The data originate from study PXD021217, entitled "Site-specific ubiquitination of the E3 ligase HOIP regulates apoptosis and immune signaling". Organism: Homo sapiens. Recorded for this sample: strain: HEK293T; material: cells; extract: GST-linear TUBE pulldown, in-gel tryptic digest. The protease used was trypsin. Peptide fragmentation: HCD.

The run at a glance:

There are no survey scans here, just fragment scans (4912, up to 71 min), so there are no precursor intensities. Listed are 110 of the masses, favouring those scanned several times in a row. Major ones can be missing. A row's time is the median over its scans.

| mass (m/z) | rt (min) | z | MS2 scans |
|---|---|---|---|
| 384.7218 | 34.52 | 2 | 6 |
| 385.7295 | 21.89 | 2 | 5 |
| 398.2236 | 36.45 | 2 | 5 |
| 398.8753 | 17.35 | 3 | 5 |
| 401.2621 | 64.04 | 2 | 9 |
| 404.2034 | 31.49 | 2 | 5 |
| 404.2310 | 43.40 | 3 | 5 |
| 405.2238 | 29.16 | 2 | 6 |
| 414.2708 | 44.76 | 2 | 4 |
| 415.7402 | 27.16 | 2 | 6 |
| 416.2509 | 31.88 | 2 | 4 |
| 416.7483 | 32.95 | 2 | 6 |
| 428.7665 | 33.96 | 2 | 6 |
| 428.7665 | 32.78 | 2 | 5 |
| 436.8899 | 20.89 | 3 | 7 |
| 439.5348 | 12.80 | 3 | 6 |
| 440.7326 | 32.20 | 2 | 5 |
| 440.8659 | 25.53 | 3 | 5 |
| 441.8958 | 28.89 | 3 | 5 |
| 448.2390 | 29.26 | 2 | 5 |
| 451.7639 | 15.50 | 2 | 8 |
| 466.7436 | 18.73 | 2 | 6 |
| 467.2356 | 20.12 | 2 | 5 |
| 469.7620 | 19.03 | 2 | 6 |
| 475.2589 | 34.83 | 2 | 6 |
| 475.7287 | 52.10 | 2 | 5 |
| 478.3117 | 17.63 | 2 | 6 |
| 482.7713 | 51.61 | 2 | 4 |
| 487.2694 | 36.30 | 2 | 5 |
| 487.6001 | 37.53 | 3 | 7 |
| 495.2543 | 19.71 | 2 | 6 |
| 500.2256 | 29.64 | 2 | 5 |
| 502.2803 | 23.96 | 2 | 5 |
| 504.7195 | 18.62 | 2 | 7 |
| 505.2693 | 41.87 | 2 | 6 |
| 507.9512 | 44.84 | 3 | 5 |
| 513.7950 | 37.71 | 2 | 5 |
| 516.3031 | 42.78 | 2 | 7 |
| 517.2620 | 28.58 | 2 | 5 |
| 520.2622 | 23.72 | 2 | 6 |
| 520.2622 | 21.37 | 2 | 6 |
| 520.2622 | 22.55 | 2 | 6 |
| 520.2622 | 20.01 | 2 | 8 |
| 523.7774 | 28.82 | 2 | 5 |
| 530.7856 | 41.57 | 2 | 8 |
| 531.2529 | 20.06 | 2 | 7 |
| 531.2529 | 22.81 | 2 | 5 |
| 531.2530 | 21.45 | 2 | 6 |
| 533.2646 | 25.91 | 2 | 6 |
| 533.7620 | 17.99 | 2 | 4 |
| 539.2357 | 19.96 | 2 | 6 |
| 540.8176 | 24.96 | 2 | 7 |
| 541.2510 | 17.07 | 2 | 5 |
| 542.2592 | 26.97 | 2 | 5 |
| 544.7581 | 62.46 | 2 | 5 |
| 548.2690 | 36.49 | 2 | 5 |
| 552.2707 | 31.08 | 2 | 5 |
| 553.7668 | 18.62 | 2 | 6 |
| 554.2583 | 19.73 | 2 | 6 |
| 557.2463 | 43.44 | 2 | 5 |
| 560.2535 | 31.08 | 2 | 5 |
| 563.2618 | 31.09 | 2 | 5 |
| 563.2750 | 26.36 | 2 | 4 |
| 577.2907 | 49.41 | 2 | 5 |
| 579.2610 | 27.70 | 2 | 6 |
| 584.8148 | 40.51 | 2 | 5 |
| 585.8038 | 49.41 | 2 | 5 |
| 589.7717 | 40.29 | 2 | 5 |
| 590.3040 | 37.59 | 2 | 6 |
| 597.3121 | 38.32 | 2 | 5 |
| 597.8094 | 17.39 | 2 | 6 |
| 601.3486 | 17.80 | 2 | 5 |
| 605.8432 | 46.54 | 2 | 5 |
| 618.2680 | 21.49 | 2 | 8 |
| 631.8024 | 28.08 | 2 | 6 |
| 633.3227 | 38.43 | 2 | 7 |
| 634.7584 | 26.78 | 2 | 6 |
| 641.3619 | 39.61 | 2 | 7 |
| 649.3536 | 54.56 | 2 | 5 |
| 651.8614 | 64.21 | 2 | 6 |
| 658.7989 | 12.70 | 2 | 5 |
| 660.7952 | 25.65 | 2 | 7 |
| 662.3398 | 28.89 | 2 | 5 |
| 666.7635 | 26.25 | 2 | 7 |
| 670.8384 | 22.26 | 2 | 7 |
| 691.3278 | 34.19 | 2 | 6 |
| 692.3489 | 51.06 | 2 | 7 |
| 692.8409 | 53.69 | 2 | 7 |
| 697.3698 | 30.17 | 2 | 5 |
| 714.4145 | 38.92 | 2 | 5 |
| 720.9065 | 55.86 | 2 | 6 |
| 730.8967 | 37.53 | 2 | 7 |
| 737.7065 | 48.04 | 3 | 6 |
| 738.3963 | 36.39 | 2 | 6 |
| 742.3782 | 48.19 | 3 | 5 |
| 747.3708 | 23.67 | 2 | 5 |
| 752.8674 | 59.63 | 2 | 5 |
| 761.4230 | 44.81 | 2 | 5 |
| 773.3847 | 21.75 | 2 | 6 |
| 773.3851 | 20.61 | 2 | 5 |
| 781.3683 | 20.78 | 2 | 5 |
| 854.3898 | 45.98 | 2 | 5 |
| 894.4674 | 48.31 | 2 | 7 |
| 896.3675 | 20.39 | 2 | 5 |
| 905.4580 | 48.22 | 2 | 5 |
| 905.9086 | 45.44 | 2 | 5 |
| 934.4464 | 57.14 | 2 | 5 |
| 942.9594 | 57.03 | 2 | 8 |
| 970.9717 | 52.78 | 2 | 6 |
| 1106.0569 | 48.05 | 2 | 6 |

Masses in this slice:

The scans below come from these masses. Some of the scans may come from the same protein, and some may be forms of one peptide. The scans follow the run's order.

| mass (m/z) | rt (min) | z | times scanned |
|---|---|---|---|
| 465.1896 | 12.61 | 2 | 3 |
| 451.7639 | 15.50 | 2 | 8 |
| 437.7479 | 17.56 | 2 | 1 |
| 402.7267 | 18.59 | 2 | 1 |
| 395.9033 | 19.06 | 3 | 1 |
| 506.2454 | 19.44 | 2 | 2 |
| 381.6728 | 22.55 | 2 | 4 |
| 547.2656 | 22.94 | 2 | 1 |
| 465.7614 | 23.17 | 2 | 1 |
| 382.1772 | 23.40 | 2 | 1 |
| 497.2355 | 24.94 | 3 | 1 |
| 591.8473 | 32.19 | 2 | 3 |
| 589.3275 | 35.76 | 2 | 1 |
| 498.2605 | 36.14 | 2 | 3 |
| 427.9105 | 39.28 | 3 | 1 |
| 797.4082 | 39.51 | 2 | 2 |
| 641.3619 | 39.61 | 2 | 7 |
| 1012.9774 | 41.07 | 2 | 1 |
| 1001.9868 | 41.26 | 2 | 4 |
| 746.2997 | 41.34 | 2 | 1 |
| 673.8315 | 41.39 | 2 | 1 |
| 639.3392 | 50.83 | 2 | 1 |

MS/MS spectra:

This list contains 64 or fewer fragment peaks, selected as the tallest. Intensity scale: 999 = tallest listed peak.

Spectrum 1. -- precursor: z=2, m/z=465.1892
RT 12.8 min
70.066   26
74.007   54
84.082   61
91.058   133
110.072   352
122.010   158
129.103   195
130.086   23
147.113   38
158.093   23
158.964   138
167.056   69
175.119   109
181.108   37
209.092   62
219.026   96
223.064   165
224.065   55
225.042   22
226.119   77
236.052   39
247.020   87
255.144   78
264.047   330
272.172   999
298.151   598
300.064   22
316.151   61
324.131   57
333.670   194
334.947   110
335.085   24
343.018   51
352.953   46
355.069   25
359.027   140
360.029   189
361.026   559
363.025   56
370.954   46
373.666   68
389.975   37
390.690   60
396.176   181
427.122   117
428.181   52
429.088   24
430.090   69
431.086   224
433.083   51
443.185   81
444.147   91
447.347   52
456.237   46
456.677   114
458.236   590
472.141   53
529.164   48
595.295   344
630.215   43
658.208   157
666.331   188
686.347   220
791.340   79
Peak identities: y1 (175.119), y2 (272.172), y4 (458.236), y5 (595.295), y5++ (298.151), y6 (666.331), y6++ (333.670), y7++ (390.690), b2 (264.047), b3 (335.085), b4 (472.141), b5 (529.164), b6 (658.208), y1-NH3 (158.093), y2-NH3 (255.144), b2-NH3 (247.020), a1 (122.010), a2 (236.052), a4 (444.147), a6 (630.215), p-NH3++ (456.677), int HGE (324.131), P immonium (70.066), H immonium (110.072)
Top candidate: C[+45.9877]NAHGEPR
Match confidence: 90%
From: E3 ubiquitin-protein ligase RNF31 (RNF31, Q96EP0)

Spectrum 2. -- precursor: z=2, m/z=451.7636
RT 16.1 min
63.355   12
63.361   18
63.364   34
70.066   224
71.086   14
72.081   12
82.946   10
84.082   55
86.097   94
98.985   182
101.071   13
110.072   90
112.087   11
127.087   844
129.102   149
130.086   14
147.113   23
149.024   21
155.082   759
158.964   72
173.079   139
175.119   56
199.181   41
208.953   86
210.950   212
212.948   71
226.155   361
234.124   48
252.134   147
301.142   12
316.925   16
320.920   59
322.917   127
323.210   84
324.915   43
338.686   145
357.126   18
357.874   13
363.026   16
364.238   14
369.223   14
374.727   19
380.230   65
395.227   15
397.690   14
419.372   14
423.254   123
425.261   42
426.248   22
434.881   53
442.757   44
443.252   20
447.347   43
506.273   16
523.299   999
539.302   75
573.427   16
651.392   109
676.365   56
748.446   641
Peak identities: y1 (175.119), y3 (369.223), y4 (426.248), y5 (523.299), y6 (651.392), y7 (748.446), y7++ (374.727), y8++ (423.254), b2 (155.082), b3 (252.134), b4 (380.230), y5-NH3 (506.273), b3-H2O (234.124), a2 (127.087), p-H2O++ (442.757), p-NH3++ (443.252), int PK (226.155), int PPK (323.210), P immonium (70.066), K-NH3 immonium (84.082), R-NH3 immonium (112.087)
Top candidate: GPPKPGPPR
Match confidence: 99%
From: E3 ubiquitin-protein ligase RNF31 (RNF31, Q96EP0)

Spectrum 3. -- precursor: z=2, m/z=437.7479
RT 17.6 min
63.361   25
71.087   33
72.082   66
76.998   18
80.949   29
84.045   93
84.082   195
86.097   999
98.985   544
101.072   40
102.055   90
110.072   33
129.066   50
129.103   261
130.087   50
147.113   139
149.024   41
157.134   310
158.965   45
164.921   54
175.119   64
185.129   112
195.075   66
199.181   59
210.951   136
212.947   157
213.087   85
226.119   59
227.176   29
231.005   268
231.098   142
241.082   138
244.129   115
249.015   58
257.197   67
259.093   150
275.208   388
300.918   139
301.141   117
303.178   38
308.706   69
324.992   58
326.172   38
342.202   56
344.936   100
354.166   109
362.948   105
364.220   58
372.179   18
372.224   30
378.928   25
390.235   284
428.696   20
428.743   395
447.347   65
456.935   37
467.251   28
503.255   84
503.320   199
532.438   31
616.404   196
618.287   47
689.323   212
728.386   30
Peak identities: y1 (147.113), y2 (275.208), y3 (390.235), y4 (503.320), y5 (616.404), y5++ (308.706), b2 (259.093), b3 (372.179), b6 (728.386), y1-H2O (129.103), y1-NH3 (130.087), y2-H2O (257.197), y3-H2O (372.224), y6-H2O++ (364.220), b2-H2O (241.082), b3-H2O (354.166), b4-H2O (467.251), a1 (102.055), a2 (231.098), p-H2O++ (428.743), int LI-CO (199.181), int LI (227.176), int DK (244.129), int LID (342.202), E-H2O immonium (84.045), K-NH3 immonium (84.082), L/I immonium (86.097)
Top candidate: EELIDKK
Match confidence: 75%
Lower-ranked matches: other (25%)

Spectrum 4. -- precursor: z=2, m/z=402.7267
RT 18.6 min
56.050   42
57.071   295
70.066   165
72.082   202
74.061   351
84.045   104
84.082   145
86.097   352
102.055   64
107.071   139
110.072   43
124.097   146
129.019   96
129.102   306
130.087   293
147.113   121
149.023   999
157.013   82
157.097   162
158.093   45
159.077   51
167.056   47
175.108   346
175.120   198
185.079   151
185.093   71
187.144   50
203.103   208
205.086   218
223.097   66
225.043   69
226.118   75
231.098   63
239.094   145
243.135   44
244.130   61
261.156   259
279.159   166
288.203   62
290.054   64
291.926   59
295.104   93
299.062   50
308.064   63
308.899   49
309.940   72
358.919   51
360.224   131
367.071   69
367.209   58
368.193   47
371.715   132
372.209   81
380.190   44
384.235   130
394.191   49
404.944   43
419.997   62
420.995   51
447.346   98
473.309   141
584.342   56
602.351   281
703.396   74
Peak identities: y1 (147.113), y2 (261.156), y3 (360.224), y4 (473.309), y5 (602.351), y6 (703.396), b2 (203.103), y1-H2O (129.102), y1-NH3 (130.087), y2-NH3 (244.130), y5-H2O (584.342), b2-H2O (185.093), a1 (74.061), a2 (175.108), V immonium (72.082), E-H2O immonium (84.045), K-NH3 immonium (84.082), L/I immonium (86.097), E immonium (102.055)
Top candidate: TTELVNK
Match confidence: 99%
From: DNA repair protein RAD50 (RAD50, Q92878)

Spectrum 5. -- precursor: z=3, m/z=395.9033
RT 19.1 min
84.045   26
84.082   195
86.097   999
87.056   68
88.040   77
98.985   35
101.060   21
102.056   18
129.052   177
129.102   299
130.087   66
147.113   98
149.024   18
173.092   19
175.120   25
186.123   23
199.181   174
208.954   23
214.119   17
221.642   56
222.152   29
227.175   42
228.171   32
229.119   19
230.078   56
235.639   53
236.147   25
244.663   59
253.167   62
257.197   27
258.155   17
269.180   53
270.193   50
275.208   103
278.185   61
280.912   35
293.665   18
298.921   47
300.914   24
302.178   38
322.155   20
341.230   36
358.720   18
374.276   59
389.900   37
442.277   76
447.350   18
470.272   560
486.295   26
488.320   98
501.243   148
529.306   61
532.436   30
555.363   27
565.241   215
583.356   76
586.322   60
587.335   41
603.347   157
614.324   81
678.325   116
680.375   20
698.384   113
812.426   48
Peak identities: y1 (147.113), y2 (275.208), y3 (374.276), y4 (488.320), y4++ (244.663), y5 (603.347), y5++ (302.178), y6++ (358.720), b2 (270.193), b3 (341.230), b4 (470.272), b4++ (235.639), b5 (583.356), b6 (698.384), b7 (812.426), y1-H2O (129.102), y1-NH3 (130.087), y2-H2O (257.197), y4-NH3++ (236.147), y5-NH3 (586.322), y5-NH3++ (293.665), b2-NH3 (253.167), b6-H2O (680.375), a4 (442.277), a5 (555.363), p-H2O+++ (389.900), int NV-CO (186.123), int NV (214.119), int VK (228.171), int ID (229.119), int DN (230.078), E-H2O immonium (84.045), K-NH3 immonium (84.082), L/I immonium (86.097), N immonium (87.056), D immonium (88.040), E immonium (102.056)
Top candidate: LRAEIDNVKK
Match confidence: 99%
From: Keratin, type II cytoskeletal 5 (KRT5, P13647) (or a close relative), a common contaminant

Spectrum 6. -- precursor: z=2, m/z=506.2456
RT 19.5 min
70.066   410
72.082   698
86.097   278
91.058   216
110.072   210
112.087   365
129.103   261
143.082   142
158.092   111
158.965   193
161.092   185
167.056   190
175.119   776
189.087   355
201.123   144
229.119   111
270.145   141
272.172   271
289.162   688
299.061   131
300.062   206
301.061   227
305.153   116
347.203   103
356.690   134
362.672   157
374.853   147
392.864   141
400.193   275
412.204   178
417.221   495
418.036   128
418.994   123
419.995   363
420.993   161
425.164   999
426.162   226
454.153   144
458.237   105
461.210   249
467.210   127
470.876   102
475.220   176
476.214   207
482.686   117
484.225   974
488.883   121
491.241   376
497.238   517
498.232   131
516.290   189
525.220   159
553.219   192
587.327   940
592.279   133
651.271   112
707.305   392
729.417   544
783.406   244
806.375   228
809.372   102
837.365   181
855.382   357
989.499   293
Peak identities: y1 (175.119), y3 (289.162), y4 (417.221), y5 (516.290), y6 (587.327), y7++ (362.672), y8++ (412.204), b2 (189.087), b4 (425.164), b9 (837.365), y1-NH3 (158.092), y4-NH3 (400.193), y7-NH3 (707.305), y8-NH3 (806.375), b3-H2O (270.145), a2 (161.092), a9 (809.372), p-H2O++ (497.238), int TV (201.123), V immonium (72.082), R-NH3 immonium (112.087)
Top candidate: STVDAVQGGR plus a sodium ion in place of a proton (+21.982 Da), site not determined
Match confidence: 90%
From: E3 ubiquitin-protein ligase RNF31 (RNF31, Q96EP0)

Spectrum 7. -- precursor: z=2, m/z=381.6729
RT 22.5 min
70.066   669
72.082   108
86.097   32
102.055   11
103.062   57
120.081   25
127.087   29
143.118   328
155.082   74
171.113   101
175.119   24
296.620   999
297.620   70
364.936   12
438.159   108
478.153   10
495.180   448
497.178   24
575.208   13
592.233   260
Peak identities: y1 (175.119), y4 (438.159), y5 (495.180), y6 (592.233), y6++ (296.620), b2 (171.113), y5-NH3 (478.153), y6-NH3 (575.208), a2 (143.118), int PG-CO (127.087), int PG (155.082), P immonium (70.066), V immonium (72.082)
Top candidate: AVPGGGC[+45.9877]R
Match confidence: 90%
From: E3 ubiquitin-protein ligase RNF31 (RNF31, Q96EP0)

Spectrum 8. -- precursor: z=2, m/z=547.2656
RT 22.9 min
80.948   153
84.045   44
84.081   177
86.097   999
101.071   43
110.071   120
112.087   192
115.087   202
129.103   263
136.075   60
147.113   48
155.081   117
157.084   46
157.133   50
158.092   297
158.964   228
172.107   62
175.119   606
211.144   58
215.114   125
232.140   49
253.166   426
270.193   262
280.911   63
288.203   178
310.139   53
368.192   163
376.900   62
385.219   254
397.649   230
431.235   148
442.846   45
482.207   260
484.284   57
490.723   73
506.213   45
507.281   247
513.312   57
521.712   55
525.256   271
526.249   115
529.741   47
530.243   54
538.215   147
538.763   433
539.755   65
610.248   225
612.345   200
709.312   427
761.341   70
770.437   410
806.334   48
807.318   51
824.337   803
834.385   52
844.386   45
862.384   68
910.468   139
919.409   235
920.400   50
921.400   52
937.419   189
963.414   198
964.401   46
Peak identities: y1 (175.119), y2 (232.140), y5 (610.248), y6 (709.312), y7 (824.337), y8++ (490.723), b2 (270.193), b3 (385.219), b4 (484.284), b5 (612.345), b6 (761.341), b7 (862.384), b8 (919.409), y1-NH3 (158.092), y2-NH3 (215.114), y7-H2O (806.334), y7-NH3 (807.318), y8-NH3 (963.414), y8-NH3++ (482.207), b2-NH3 (253.166), b3-NH3 (368.192), b7-H2O (844.386), Q-NH3 immonium (84.045), L/I immonium (86.097), Q immonium (101.071), R-NH3 immonium (112.087)
Top candidate: IRDVQC[+45.9877]TGR
Match confidence: 90%
From: Phosphoribosylformylglycinamidine synthase (PFAS, O15067)

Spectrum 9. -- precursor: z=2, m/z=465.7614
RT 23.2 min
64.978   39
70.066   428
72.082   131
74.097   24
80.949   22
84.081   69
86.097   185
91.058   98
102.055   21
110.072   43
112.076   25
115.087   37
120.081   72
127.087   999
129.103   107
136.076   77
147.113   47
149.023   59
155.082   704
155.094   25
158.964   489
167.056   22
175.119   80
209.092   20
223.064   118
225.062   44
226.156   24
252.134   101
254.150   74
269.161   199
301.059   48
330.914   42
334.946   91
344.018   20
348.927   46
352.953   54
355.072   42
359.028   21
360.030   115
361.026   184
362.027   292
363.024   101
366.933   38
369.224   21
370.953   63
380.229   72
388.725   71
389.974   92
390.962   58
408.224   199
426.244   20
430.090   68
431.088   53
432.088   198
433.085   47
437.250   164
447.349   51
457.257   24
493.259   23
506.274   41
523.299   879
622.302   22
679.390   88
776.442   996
Against scan 2, the neutral mass is about 28.00 Da heavier. Recurring here: that scan's b2, b3, y1, y3, y4 and y5. Shifted by that mass, divided by the ion's charge: scan 2's b4 to 408.224, y6 to 679.390, y7 to 776.442, y7++ to 388.725, y8++ to 437.250.
Peak identities: y1 (175.119), y3 (369.224), y4 (426.244), y5 (523.299), y6 (679.390), y7 (776.442), y7++ (388.725), y8++ (437.250), b2 (155.082), b3 (252.134), b4 (408.224), y5-NH3 (506.274), a2 (127.087), a4 (380.229), int PK[+27.9949]-CO (226.156), int PK[+27.9949] (254.150), P immonium (70.066)
Top candidate: GPPK[+27.9949]PGPPR
Match confidence: 90%
From: E3 ubiquitin-protein ligase RNF31 (RNF31, Q96EP0)

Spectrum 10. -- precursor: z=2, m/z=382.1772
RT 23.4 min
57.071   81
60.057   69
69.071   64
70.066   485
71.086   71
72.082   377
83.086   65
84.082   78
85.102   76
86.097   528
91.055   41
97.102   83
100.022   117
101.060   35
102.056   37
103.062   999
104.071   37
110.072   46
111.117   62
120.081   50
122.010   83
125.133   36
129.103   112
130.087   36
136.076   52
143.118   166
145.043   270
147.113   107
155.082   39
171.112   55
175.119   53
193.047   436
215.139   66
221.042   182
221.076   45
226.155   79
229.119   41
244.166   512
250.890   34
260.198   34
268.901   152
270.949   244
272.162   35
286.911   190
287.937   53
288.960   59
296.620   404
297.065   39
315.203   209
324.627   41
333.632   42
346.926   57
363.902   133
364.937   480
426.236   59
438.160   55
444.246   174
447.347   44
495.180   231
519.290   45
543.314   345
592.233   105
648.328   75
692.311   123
Peak identities: y1 (147.113), y2 (244.166), y3 (315.203), y4 (444.246), y5 (543.314), y5++ (272.162), y6 (692.311), b2 (221.042), y1-H2O (129.103), y1-NH3 (130.087), y2-H2O (226.155), y4-H2O (426.236), a2 (193.047), P immonium (70.066), V immonium (72.082), K-NH3 immonium (84.082), E immonium (102.056)
Top candidate: AC[+45.9877]VEAPK
Match confidence: 90%
From: Phosphoribosylformylglycinamidine synthase (PFAS, O15067)

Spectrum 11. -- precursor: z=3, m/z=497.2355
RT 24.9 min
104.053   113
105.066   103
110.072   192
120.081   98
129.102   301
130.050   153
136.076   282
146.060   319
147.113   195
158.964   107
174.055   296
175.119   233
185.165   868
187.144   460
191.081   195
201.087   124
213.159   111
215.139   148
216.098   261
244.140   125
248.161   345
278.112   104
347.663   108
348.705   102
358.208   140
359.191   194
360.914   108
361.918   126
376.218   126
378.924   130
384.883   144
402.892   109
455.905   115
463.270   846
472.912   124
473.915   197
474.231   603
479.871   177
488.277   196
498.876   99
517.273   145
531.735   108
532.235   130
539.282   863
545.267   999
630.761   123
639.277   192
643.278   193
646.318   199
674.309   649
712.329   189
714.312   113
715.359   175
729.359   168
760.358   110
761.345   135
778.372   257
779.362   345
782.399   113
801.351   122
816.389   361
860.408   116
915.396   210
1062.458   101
Peak identities: y1 (147.113), y2 (248.161), y3 (376.218), y4 (539.282), y5 (729.359), y6 (816.389), b2 (244.140), b4 (474.231), b5 (545.267), b6 (674.309), b7 (761.345), y1-H2O (129.102), y3-H2O (358.208), y3-NH3 (359.191), y5-NH3 (712.329), a5 (517.273), a6 (646.318), Y immonium (136.076)
Top candidate: SRTEAESW[+3.9949]YQTK
Match confidence: 90%
From: Keratin, type II cytoskeletal 5 (KRT5, P13647) (or a close relative), a common contaminant

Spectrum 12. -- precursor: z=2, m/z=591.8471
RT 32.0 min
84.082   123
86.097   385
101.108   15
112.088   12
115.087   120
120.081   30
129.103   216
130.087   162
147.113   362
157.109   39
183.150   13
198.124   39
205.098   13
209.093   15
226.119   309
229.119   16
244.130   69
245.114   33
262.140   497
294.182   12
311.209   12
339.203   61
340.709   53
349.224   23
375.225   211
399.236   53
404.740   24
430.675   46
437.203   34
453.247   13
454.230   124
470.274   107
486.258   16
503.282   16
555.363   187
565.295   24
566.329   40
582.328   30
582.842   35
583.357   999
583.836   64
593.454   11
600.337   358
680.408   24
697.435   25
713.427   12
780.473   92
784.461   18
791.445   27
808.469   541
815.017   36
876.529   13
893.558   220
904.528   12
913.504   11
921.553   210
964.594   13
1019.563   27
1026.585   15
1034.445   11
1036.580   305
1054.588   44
Peak identities: y1 (147.113), y2 (262.140), y3 (375.225), y4 (503.282), y5 (600.337), y6 (713.427), y7 (784.461), y8 (913.504), y9 (1026.585), b3 (399.236), b4 (470.274), b5 (583.357), b6 (680.408), b6++ (340.709), b7 (808.469), b7++ (404.740), b8 (921.553), b9 (1036.580), y1-H2O (129.103), y1-NH3 (130.087), y2-H2O (244.130), y2-NH3 (245.114), y4-NH3 (486.258), y5-H2O (582.328), b4-NH3 (453.247), b5-NH3 (566.329), b7-NH3 (791.445), b8-NH3 (904.528), b9-NH3 (1019.563), a5 (555.363), a7 (780.473), a8 (893.558), p-H2O++ (582.842), int PQ-CO (198.124), int PQ (226.119), int ID (229.119), int IPQ (339.203), int PQID (454.230), K-NH3 immonium (84.082), L/I immonium (86.097), K immonium (101.108), R-NH3 immonium (112.088)
Top candidate: RIEAIPQIDK
Match confidence: 99%
From: Glutathione S-transferase class-mu 26 kDa isozyme (P08515, Schistosoma japonicum)

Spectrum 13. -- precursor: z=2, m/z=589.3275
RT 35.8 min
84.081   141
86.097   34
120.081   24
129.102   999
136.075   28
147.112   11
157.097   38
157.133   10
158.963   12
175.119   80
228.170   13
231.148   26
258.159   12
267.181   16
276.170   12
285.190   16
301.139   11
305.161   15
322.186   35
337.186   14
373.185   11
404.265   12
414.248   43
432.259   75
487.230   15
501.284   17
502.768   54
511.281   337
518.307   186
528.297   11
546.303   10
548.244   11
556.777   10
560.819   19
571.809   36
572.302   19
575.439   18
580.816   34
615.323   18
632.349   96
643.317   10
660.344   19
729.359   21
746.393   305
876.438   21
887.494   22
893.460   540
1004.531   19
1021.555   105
Peak identities: y1 (175.119), y2 (322.186), y4 (518.307), y5 (632.349), y6 (746.393), y7 (893.460), y8 (1021.555), y8++ (511.281), y9++ (560.819), b2 (157.097), b3 (285.190), b4 (432.259), b5 (546.303), b6 (660.344), y2-NH3 (305.161), y4-NH3 (501.284), y5-NH3 (615.323), y6-NH3 (729.359), y7-NH3 (876.438), y8-NH3 (1004.531), y8-NH3++ (502.768), b3-H2O (267.181), b4-H2O (414.248), b5-H2O (528.297), b6-NH3 (643.317), a2 (129.102), a4 (404.265), p-NH3++ (580.816), int VK (228.170), int KF (276.170), K-NH3 immonium (84.081), F immonium (120.081)
Top candidate: GVKFNNPVFR
Match confidence: 99%
From: E3 ubiquitin-protein ligase RNF31 (RNF31, Q96EP0)

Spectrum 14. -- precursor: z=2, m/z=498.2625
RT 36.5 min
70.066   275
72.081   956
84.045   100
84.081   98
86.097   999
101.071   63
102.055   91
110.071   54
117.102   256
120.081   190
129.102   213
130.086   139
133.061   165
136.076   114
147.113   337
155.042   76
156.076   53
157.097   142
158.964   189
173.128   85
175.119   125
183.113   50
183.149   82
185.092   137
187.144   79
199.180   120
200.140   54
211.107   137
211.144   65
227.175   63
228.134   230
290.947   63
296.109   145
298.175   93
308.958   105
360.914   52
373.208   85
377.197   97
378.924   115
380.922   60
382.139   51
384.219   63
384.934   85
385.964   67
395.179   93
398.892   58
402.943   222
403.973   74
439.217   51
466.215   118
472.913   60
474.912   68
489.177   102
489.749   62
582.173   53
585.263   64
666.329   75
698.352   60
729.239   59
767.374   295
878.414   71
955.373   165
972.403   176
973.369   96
Peak identities: y1 (147.113), y2 (296.109), y3 (395.179), y4 (466.215), y6 (666.329), y7 (767.374), b2 (228.134), y1-H2O (129.102), y1-NH3 (130.086), y8-NH3 (878.414), y8-H2O++ (439.217), b2-NH3 (211.107), a2 (200.140), int TSIA (373.208), V immonium (72.081), Q-NH3 immonium (84.045), K-NH3 immonium (84.081), L/I immonium (86.097), Q immonium (101.071)
Top candidate: VQTSIAVC[+45.9877]K selected as M+1
Match confidence: 80%
Lower-ranked matches: other (20%)
From: Transcription termination factor 2 (TTF2, Q9UNY4), if the peptide is right

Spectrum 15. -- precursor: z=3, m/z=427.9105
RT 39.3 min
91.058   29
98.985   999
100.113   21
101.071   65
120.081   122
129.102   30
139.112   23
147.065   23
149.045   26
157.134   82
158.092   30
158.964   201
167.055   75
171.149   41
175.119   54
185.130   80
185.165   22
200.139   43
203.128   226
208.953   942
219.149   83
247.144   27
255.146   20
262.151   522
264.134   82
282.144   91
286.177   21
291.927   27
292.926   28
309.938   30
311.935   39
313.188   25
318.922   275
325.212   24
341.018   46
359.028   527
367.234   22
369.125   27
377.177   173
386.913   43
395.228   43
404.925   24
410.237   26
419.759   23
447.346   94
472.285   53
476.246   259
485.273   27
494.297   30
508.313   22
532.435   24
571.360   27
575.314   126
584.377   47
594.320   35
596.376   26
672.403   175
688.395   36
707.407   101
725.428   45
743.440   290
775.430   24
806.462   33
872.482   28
Peak identities: y1 (175.119), y2 (262.151), y3 (377.177), y4 (476.246), y5 (575.314), y6 (688.395), y7 (775.430), y8 (872.482), y9++ (485.273), b2 (185.130), b3 (313.188), b4 (410.237), b6 (594.320), b7 (707.407), y1-NH3 (158.092), a2 (157.134), int PPS-H2O (264.134), int PPS (282.144), int PPSL (395.228), int PPSLV (494.297), Q immonium (101.071)
Top candidate: LAQPPSLVVDSR
Match confidence: 99%
From: E3 ubiquitin-protein ligase RNF31 (RNF31, Q96EP0)

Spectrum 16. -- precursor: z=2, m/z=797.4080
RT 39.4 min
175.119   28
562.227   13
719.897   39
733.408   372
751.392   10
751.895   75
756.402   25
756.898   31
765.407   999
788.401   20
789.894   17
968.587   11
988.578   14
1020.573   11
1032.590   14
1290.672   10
Peak identities: y1 (175.119), y9 (1032.590), y11 (1290.672), b4 (562.227), y9-CH4SO (968.587), p-CH4SO++ (765.407), p-H2O++ (788.401)
Top candidate: M[+15.9949]REEGLQLVSM[+15.9949]IR
Match confidence: 90%
From: E3 ubiquitin-protein ligase RNF31 (RNF31, Q96EP0)

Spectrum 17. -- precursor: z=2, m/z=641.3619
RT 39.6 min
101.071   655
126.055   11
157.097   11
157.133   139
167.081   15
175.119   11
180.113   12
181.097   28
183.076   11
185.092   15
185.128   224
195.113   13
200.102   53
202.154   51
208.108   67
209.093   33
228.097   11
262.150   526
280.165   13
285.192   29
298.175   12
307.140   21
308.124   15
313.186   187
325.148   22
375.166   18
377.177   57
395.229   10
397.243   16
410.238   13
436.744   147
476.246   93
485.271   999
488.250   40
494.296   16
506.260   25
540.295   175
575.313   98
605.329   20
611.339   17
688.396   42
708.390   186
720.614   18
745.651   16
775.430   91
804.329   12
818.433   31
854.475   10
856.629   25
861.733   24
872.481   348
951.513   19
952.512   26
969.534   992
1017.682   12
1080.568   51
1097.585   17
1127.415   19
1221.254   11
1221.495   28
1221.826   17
Same neutral mass as scan 15, in a different charge state and at about the same time. The peaks in common include that scan's y2, y3, y4, y5, y6, y7, y8 and y9++.
Peak identities: y1 (175.119), y2 (262.150), y3 (377.177), y4 (476.246), y5 (575.313), y6 (688.396), y7 (775.430), y8 (872.481), y8++ (436.744), y9 (969.534), y9++ (485.271), y10 (1097.585), b2 (185.128), b3 (313.186), b4 (410.238), y8-H2O (854.475), y9-NH3 (952.512), y10-NH3 (1080.568), y10-H2O++ (540.295), a2 (157.133), a3 (285.192), int PS-CO (157.097), int PS-H2O (167.081), int PS (185.092), int PP (195.113), int AQ (200.102), int PSL-H2O (280.165), int PSL (298.175), int PPSL (395.229), int PSLV (397.243), int PPSLV (494.296), int PSLVVD (611.339), Q immonium (101.071)
Top candidate: LAQPPSLVVDSR
Match confidence: 99%
From: E3 ubiquitin-protein ligase RNF31 (RNF31, Q96EP0)

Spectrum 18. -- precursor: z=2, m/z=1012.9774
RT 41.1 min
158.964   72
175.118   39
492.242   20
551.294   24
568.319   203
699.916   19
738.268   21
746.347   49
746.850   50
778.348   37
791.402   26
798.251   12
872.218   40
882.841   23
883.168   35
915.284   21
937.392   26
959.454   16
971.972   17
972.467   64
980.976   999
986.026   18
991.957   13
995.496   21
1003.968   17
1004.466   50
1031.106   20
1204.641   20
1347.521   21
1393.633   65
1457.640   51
Peak identities: y1 (175.118), y6 (568.319), b4 (492.242), b12 (1457.640), y6-NH3 (551.294), b12-CH4SO (1393.633), p-CH4SO++ (980.976), p-H2O++ (1003.968), p-NH3++ (1004.466)
Top candidate: LLQDNNVM[+15.9949]FNTEPPAGAR plus a sodium ion in place of a proton (+21.982 Da), site not determined
Match confidence: 40%
Lower-ranked matches: other (60%)
From: E3 ubiquitin-protein ligase RNF31 (RNF31, Q96EP0), if the peptide is right

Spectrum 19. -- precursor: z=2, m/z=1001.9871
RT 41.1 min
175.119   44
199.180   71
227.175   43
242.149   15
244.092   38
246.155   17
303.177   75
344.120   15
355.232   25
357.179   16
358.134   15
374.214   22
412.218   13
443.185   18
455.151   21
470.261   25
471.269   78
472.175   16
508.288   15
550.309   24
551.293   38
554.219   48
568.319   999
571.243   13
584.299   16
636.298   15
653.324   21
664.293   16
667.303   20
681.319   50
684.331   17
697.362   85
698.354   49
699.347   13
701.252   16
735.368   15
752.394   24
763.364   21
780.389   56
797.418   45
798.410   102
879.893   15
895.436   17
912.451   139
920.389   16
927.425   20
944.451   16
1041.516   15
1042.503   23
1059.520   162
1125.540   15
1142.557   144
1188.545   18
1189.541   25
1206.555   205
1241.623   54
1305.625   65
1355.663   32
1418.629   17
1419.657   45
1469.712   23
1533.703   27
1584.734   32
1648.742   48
Peak identities: y1 (175.119), y2 (246.155), y3 (303.177), y4 (374.214), y5 (471.269), y6 (568.319), y7 (697.362), y8 (798.410), y9 (912.451), y10 (1059.520), y11 (1206.555), y12 (1305.625), y12++ (653.324), y13 (1419.657), y14 (1533.703), y15 (1648.742), b2 (227.175), b3 (355.232), b4 (470.261), b5 (584.299), b6 (698.354), b7 (797.418), b8 (944.451), y6-NH3 (551.293), y9-NH3 (895.436), y10-H2O (1041.516), y10-NH3 (1042.503), y11-CH4SO (1142.557), y11-NH3 (1189.541), y12-CH4SO (1241.623), y13-CH4SO (1355.663), y14-CH4SO (1469.712), y15-CH4SO (1584.734), y16-H2O++ (879.893), b6-NH3 (681.319), b7-NH3 (780.389), b8-NH3 (927.425), b10-NH3 (1188.545), b12-NH3 (1418.629), a2 (199.180), int LQ (242.149), int QD (244.092), int DNN (344.120), int QDN (358.134), int DNNV (443.185), int QDNN (472.175)
Top candidate: LLQDNNVM[+15.9949]FNTEPPAGAR
Match confidence: 99%
From: E3 ubiquitin-protein ligase RNF31 (RNF31, Q96EP0)

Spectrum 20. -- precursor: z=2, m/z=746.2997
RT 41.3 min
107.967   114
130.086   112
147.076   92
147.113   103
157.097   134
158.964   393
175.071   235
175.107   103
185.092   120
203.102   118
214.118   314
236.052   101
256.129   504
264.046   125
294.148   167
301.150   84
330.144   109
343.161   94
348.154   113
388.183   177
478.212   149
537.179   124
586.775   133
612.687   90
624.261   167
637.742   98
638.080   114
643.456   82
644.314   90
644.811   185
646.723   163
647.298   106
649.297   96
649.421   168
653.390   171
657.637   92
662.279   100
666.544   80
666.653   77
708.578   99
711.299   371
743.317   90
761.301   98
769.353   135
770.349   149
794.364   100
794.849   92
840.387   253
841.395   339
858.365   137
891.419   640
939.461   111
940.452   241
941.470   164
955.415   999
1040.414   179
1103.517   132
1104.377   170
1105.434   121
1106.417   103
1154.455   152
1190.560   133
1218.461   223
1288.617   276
Peak identities: y1 (147.113), y2 (294.148), y5 (624.261), y6 (711.299), y7 (858.365), y8 (955.415), y8++ (478.212), y10 (1218.461), b2 (175.071), b4 (388.183), b5 (537.179), y1-NH3 (130.086), y6-CH4SO (647.298), y7-CH4SO (794.364), y8-CH4SO (891.419), y9-CH4SO (1040.414), y10-CH4SO (1154.455), b3-H2O (256.129), a2 (147.076), int SVN (301.150), int PFSSQD (662.279)
Top candidate: SSVNC[+45.9877]PFSSQDM[+15.9949]K
Match confidence: 90%
From: ATP-dependent RNA helicase A (DHX9, Q08211)

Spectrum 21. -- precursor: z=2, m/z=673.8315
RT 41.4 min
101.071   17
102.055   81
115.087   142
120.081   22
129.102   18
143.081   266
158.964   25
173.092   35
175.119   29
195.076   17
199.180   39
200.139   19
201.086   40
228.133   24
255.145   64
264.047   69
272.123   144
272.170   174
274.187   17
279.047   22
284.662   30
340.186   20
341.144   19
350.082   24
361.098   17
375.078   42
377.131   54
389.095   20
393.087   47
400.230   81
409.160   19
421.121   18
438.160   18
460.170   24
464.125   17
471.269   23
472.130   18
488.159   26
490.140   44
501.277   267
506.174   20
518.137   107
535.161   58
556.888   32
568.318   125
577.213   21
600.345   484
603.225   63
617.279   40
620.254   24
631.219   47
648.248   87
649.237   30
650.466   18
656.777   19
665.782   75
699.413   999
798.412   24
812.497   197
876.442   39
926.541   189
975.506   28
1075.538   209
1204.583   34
Peak identities: y1 (175.119), y2 (272.170), y3 (400.230), y4 (501.277), y5 (600.345), y6 (699.413), y7 (812.497), y8 (926.541), y9 (1075.538), y10 (1204.583), b2 (143.081), b3 (272.123), b4 (421.121), b5 (535.161), b6 (648.248), y2-NH3 (255.145), b5-NH3 (518.137), b6-NH3 (631.219), a2 (115.087), a6 (620.254), int AE-CO (173.092), int NI-CO (200.139), int AE (201.086), int NI (228.133), int C[+45.9877]N (264.047), int EC[+45.9877] (279.047), int AEC[+45.9877] (350.082), int EC[+45.9877]N-H2O (375.078), int C[+45.9877]NI (377.131), int EC[+45.9877]N (393.087), int AEC[+45.9877]N (464.125), int EC[+45.9877]NI (506.174), Q immonium (101.071), E immonium (102.055)
Top candidate: AAEC[+45.9877]NIVVTQPR
Match confidence: 90%
From: ATP-dependent RNA helicase A (DHX9, Q08211)

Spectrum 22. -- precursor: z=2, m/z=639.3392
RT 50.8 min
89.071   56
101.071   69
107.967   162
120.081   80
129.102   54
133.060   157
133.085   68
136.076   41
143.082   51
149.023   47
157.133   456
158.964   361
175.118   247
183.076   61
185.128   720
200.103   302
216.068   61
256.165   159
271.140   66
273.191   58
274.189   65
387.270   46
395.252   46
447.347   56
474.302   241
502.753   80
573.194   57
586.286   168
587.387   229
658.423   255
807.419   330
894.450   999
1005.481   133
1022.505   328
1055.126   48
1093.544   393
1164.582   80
Peak identities: y1 (175.118), y2 (274.189), y3 (387.270), y4 (474.302), y5 (587.387), y6 (658.423), y7 (807.419), y8 (894.450), y9 (1022.505), y10 (1093.544), y11 (1164.582), b2 (185.128), b3 (256.165), y9-NH3 (1005.481), y9-H2O++ (502.753), a2 (157.133), int AA (143.082), int AQ (200.103), int AAQ (271.140), Q immonium (101.071)
Top candidate: LAAQSC[+45.9877]ALSLVR
Match confidence: 90%
From: ATP-dependent RNA helicase A (DHX9, Q08211)

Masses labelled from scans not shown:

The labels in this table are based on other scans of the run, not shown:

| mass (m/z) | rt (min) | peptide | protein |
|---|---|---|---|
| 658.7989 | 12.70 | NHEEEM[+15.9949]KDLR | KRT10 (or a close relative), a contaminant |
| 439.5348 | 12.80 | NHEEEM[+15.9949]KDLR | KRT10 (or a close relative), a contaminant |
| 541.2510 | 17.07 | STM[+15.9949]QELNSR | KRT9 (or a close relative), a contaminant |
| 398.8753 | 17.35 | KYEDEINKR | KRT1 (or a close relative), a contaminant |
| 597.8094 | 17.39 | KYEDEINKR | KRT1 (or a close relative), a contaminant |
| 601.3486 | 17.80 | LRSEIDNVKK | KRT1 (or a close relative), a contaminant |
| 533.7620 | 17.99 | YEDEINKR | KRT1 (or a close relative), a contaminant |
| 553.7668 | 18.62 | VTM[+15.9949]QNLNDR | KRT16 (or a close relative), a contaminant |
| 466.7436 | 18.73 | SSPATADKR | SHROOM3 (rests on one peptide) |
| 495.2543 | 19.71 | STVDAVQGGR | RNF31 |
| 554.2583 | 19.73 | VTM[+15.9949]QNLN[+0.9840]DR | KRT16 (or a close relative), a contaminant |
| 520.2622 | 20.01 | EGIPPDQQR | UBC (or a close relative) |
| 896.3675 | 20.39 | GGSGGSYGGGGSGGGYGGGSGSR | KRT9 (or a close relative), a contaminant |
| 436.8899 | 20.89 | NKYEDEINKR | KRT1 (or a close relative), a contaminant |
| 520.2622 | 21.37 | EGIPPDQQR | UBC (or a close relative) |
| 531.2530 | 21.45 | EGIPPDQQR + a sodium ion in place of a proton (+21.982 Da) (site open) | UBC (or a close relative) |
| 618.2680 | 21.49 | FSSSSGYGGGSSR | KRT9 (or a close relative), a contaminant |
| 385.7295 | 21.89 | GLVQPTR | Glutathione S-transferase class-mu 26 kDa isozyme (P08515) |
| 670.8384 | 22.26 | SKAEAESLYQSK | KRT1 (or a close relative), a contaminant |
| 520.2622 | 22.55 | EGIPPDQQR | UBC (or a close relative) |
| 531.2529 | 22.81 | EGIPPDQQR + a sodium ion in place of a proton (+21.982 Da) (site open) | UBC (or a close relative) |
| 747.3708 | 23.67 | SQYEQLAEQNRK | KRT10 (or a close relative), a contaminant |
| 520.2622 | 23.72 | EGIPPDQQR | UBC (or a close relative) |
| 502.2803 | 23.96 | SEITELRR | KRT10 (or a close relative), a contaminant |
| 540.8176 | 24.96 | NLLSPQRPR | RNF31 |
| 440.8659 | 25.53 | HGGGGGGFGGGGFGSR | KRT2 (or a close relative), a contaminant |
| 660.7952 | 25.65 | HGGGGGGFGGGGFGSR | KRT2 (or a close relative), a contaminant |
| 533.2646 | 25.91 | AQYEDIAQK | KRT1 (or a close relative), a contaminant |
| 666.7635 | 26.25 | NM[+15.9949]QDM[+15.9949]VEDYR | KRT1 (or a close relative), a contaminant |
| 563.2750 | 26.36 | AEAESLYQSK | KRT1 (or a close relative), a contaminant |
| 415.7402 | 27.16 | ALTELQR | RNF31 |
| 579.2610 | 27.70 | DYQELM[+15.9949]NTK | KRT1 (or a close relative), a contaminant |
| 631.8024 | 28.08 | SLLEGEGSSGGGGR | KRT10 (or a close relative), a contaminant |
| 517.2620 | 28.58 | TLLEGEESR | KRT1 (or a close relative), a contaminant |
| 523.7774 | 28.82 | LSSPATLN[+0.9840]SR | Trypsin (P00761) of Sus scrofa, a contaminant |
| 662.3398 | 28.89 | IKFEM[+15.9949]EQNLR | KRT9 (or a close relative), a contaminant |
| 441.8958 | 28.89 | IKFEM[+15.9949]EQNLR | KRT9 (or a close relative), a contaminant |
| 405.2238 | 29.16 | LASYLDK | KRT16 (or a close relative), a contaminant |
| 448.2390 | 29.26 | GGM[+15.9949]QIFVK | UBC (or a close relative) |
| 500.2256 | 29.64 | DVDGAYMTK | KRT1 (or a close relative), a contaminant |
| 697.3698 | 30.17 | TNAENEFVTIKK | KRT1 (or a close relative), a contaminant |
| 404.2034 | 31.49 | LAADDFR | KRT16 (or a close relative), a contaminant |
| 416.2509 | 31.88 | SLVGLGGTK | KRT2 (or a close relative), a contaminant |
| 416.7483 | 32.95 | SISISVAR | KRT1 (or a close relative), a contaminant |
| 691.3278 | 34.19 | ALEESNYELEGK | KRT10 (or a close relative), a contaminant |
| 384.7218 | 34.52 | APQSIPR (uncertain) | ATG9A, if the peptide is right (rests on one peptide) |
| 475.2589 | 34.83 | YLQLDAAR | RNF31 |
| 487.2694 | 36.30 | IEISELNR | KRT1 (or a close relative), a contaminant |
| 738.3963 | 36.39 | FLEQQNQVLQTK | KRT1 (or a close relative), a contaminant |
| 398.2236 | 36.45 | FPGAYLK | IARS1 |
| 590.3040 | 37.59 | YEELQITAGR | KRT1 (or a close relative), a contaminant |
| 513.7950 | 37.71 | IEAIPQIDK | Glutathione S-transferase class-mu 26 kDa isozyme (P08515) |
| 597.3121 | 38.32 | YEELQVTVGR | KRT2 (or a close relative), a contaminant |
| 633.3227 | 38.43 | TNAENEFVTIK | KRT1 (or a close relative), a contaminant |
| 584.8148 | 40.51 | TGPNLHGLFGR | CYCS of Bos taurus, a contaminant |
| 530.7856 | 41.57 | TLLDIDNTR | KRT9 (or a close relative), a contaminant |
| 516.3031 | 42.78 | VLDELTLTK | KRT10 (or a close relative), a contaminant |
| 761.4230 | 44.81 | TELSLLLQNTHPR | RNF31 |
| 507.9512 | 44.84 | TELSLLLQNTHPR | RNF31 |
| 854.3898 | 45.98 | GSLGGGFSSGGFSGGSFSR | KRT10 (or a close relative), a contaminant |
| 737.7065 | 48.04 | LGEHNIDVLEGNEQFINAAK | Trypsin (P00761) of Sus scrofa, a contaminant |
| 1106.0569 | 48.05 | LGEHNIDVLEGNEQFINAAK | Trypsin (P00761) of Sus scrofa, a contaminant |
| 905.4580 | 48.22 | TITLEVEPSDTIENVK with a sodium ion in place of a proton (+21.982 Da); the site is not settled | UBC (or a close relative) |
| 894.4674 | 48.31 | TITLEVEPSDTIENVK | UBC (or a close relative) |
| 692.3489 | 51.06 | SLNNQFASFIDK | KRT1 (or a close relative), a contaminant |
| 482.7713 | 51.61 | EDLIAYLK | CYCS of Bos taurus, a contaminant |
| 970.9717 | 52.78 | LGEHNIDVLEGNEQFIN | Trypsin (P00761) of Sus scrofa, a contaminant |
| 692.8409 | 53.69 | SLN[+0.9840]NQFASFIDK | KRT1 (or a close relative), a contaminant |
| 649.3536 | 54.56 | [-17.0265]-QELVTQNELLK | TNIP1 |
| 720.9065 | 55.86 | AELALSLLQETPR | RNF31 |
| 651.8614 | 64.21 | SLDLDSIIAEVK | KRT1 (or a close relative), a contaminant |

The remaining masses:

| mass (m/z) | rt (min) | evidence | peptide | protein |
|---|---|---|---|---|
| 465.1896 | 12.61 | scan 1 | C[+45.9877]NAHGEPR | RNF31 |
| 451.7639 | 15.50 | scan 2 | GPPKPGPPR | RNF31 |
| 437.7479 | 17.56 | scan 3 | EELIDKK (uncertain) | - |
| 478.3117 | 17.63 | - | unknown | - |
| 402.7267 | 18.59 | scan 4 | TTELVNK | RAD50 |
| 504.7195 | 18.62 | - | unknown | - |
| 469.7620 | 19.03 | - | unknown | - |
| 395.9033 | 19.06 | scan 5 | LRAEIDNVKK | KRT5 (or a close relative), a contaminant |
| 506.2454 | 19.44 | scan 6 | STVDAVQGGR, carrying a sodium ion in place of a proton (+21.982 Da) at an undetermined site | RNF31 |
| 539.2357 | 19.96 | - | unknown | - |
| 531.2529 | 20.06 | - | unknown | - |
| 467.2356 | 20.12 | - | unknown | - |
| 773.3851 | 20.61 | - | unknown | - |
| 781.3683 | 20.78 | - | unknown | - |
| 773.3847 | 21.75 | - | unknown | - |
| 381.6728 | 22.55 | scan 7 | AVPGGGC[+45.9877]R | RNF31 |
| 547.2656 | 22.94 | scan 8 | IRDVQC[+45.9877]TGR | PFAS |
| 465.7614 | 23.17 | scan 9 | GPPK[+27.9949]PGPPR | RNF31 |
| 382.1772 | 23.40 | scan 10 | AC[+45.9877]VEAPK | PFAS |
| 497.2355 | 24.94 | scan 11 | SRTEAESW[+3.9949]YQTK | KRT5 (or a close relative), a contaminant |
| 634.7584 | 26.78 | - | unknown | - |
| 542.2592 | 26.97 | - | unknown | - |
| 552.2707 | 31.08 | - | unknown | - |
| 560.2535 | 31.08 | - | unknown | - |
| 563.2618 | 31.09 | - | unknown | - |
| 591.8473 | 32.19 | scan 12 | RIEAIPQIDK | Glutathione S-transferase class-mu 26 kDa isozyme (P08515) |
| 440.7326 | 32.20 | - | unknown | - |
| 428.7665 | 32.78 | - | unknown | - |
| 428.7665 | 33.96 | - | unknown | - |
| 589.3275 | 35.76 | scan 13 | GVKFNNPVFR | RNF31 |
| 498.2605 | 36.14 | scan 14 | VQTSIAVC[+45.9877]K selected as M+1 (uncertain) | TTF2, if the peptide is right |
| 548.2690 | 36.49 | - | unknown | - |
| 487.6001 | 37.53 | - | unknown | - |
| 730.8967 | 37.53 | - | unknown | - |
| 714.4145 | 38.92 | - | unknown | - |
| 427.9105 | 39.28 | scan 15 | LAQPPSLVVDSR | RNF31 |
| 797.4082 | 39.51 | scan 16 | M[+15.9949]REEGLQLVSM[+15.9949]IR | RNF31 |
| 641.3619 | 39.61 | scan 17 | LAQPPSLVVDSR | RNF31 |
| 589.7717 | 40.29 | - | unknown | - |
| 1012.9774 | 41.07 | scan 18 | LLQDNNVM[+15.9949]FNTEPPAGAR, carrying a sodium ion in place of a proton (+21.982 Da) at an undetermined site (only a guess) | RNF31, if the peptide is right |
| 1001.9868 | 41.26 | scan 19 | LLQDNNVM[+15.9949]FNTEPPAGAR | RNF31 |
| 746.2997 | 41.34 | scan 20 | SSVNC[+45.9877]PFSSQDM[+15.9949]K | DHX9 |
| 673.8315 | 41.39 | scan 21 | AAEC[+45.9877]NIVVTQPR | DHX9 |
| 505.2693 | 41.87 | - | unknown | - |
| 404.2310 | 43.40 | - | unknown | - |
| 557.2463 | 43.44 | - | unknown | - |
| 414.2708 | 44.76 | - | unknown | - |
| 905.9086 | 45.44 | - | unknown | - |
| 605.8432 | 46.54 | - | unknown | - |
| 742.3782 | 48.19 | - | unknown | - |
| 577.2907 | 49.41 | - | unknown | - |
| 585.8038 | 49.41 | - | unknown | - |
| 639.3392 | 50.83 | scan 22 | LAAQSC[+45.9877]ALSLVR | DHX9 |
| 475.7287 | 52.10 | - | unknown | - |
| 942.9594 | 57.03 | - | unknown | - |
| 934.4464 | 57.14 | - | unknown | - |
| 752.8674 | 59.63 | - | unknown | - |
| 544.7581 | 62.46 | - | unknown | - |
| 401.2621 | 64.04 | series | probably a PEG-type polymer or detergent, in a series with steps of C2H4O | - |

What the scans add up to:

- Scans 1, 2, 6, 7, 9, 13, 15, 16, 17 and 19: 8 peptides of E3 ubiquitin-protein ligase RNF31 (RNF31, Q96EP0). These scans cover residues 59-66, 97-116, 378-389, 455-463, 484-496 and 945-970 of its 1072 residues. Scan 18 may belong here too.
- Scans 5 and 11: 2 peptides of Keratin, type II cytoskeletal 5 (KRT5, P13647), a common contaminant. These scans cover residues 353-364 and 396-405 of its 590 residues.
- Scans 8 and 10: 2 peptides of Phosphoribosylformylglycinamidine synthase (PFAS, O15067). These scans cover residues 331-339 and 501-507 of its 1338 residues.
- Scans 20, 21 and 22: 3 peptides of ATP-dependent RNA helicase A (DHX9, Q08211). These scans cover residues 237-248, 435-446 and 1025-1037 of its 1270 residues.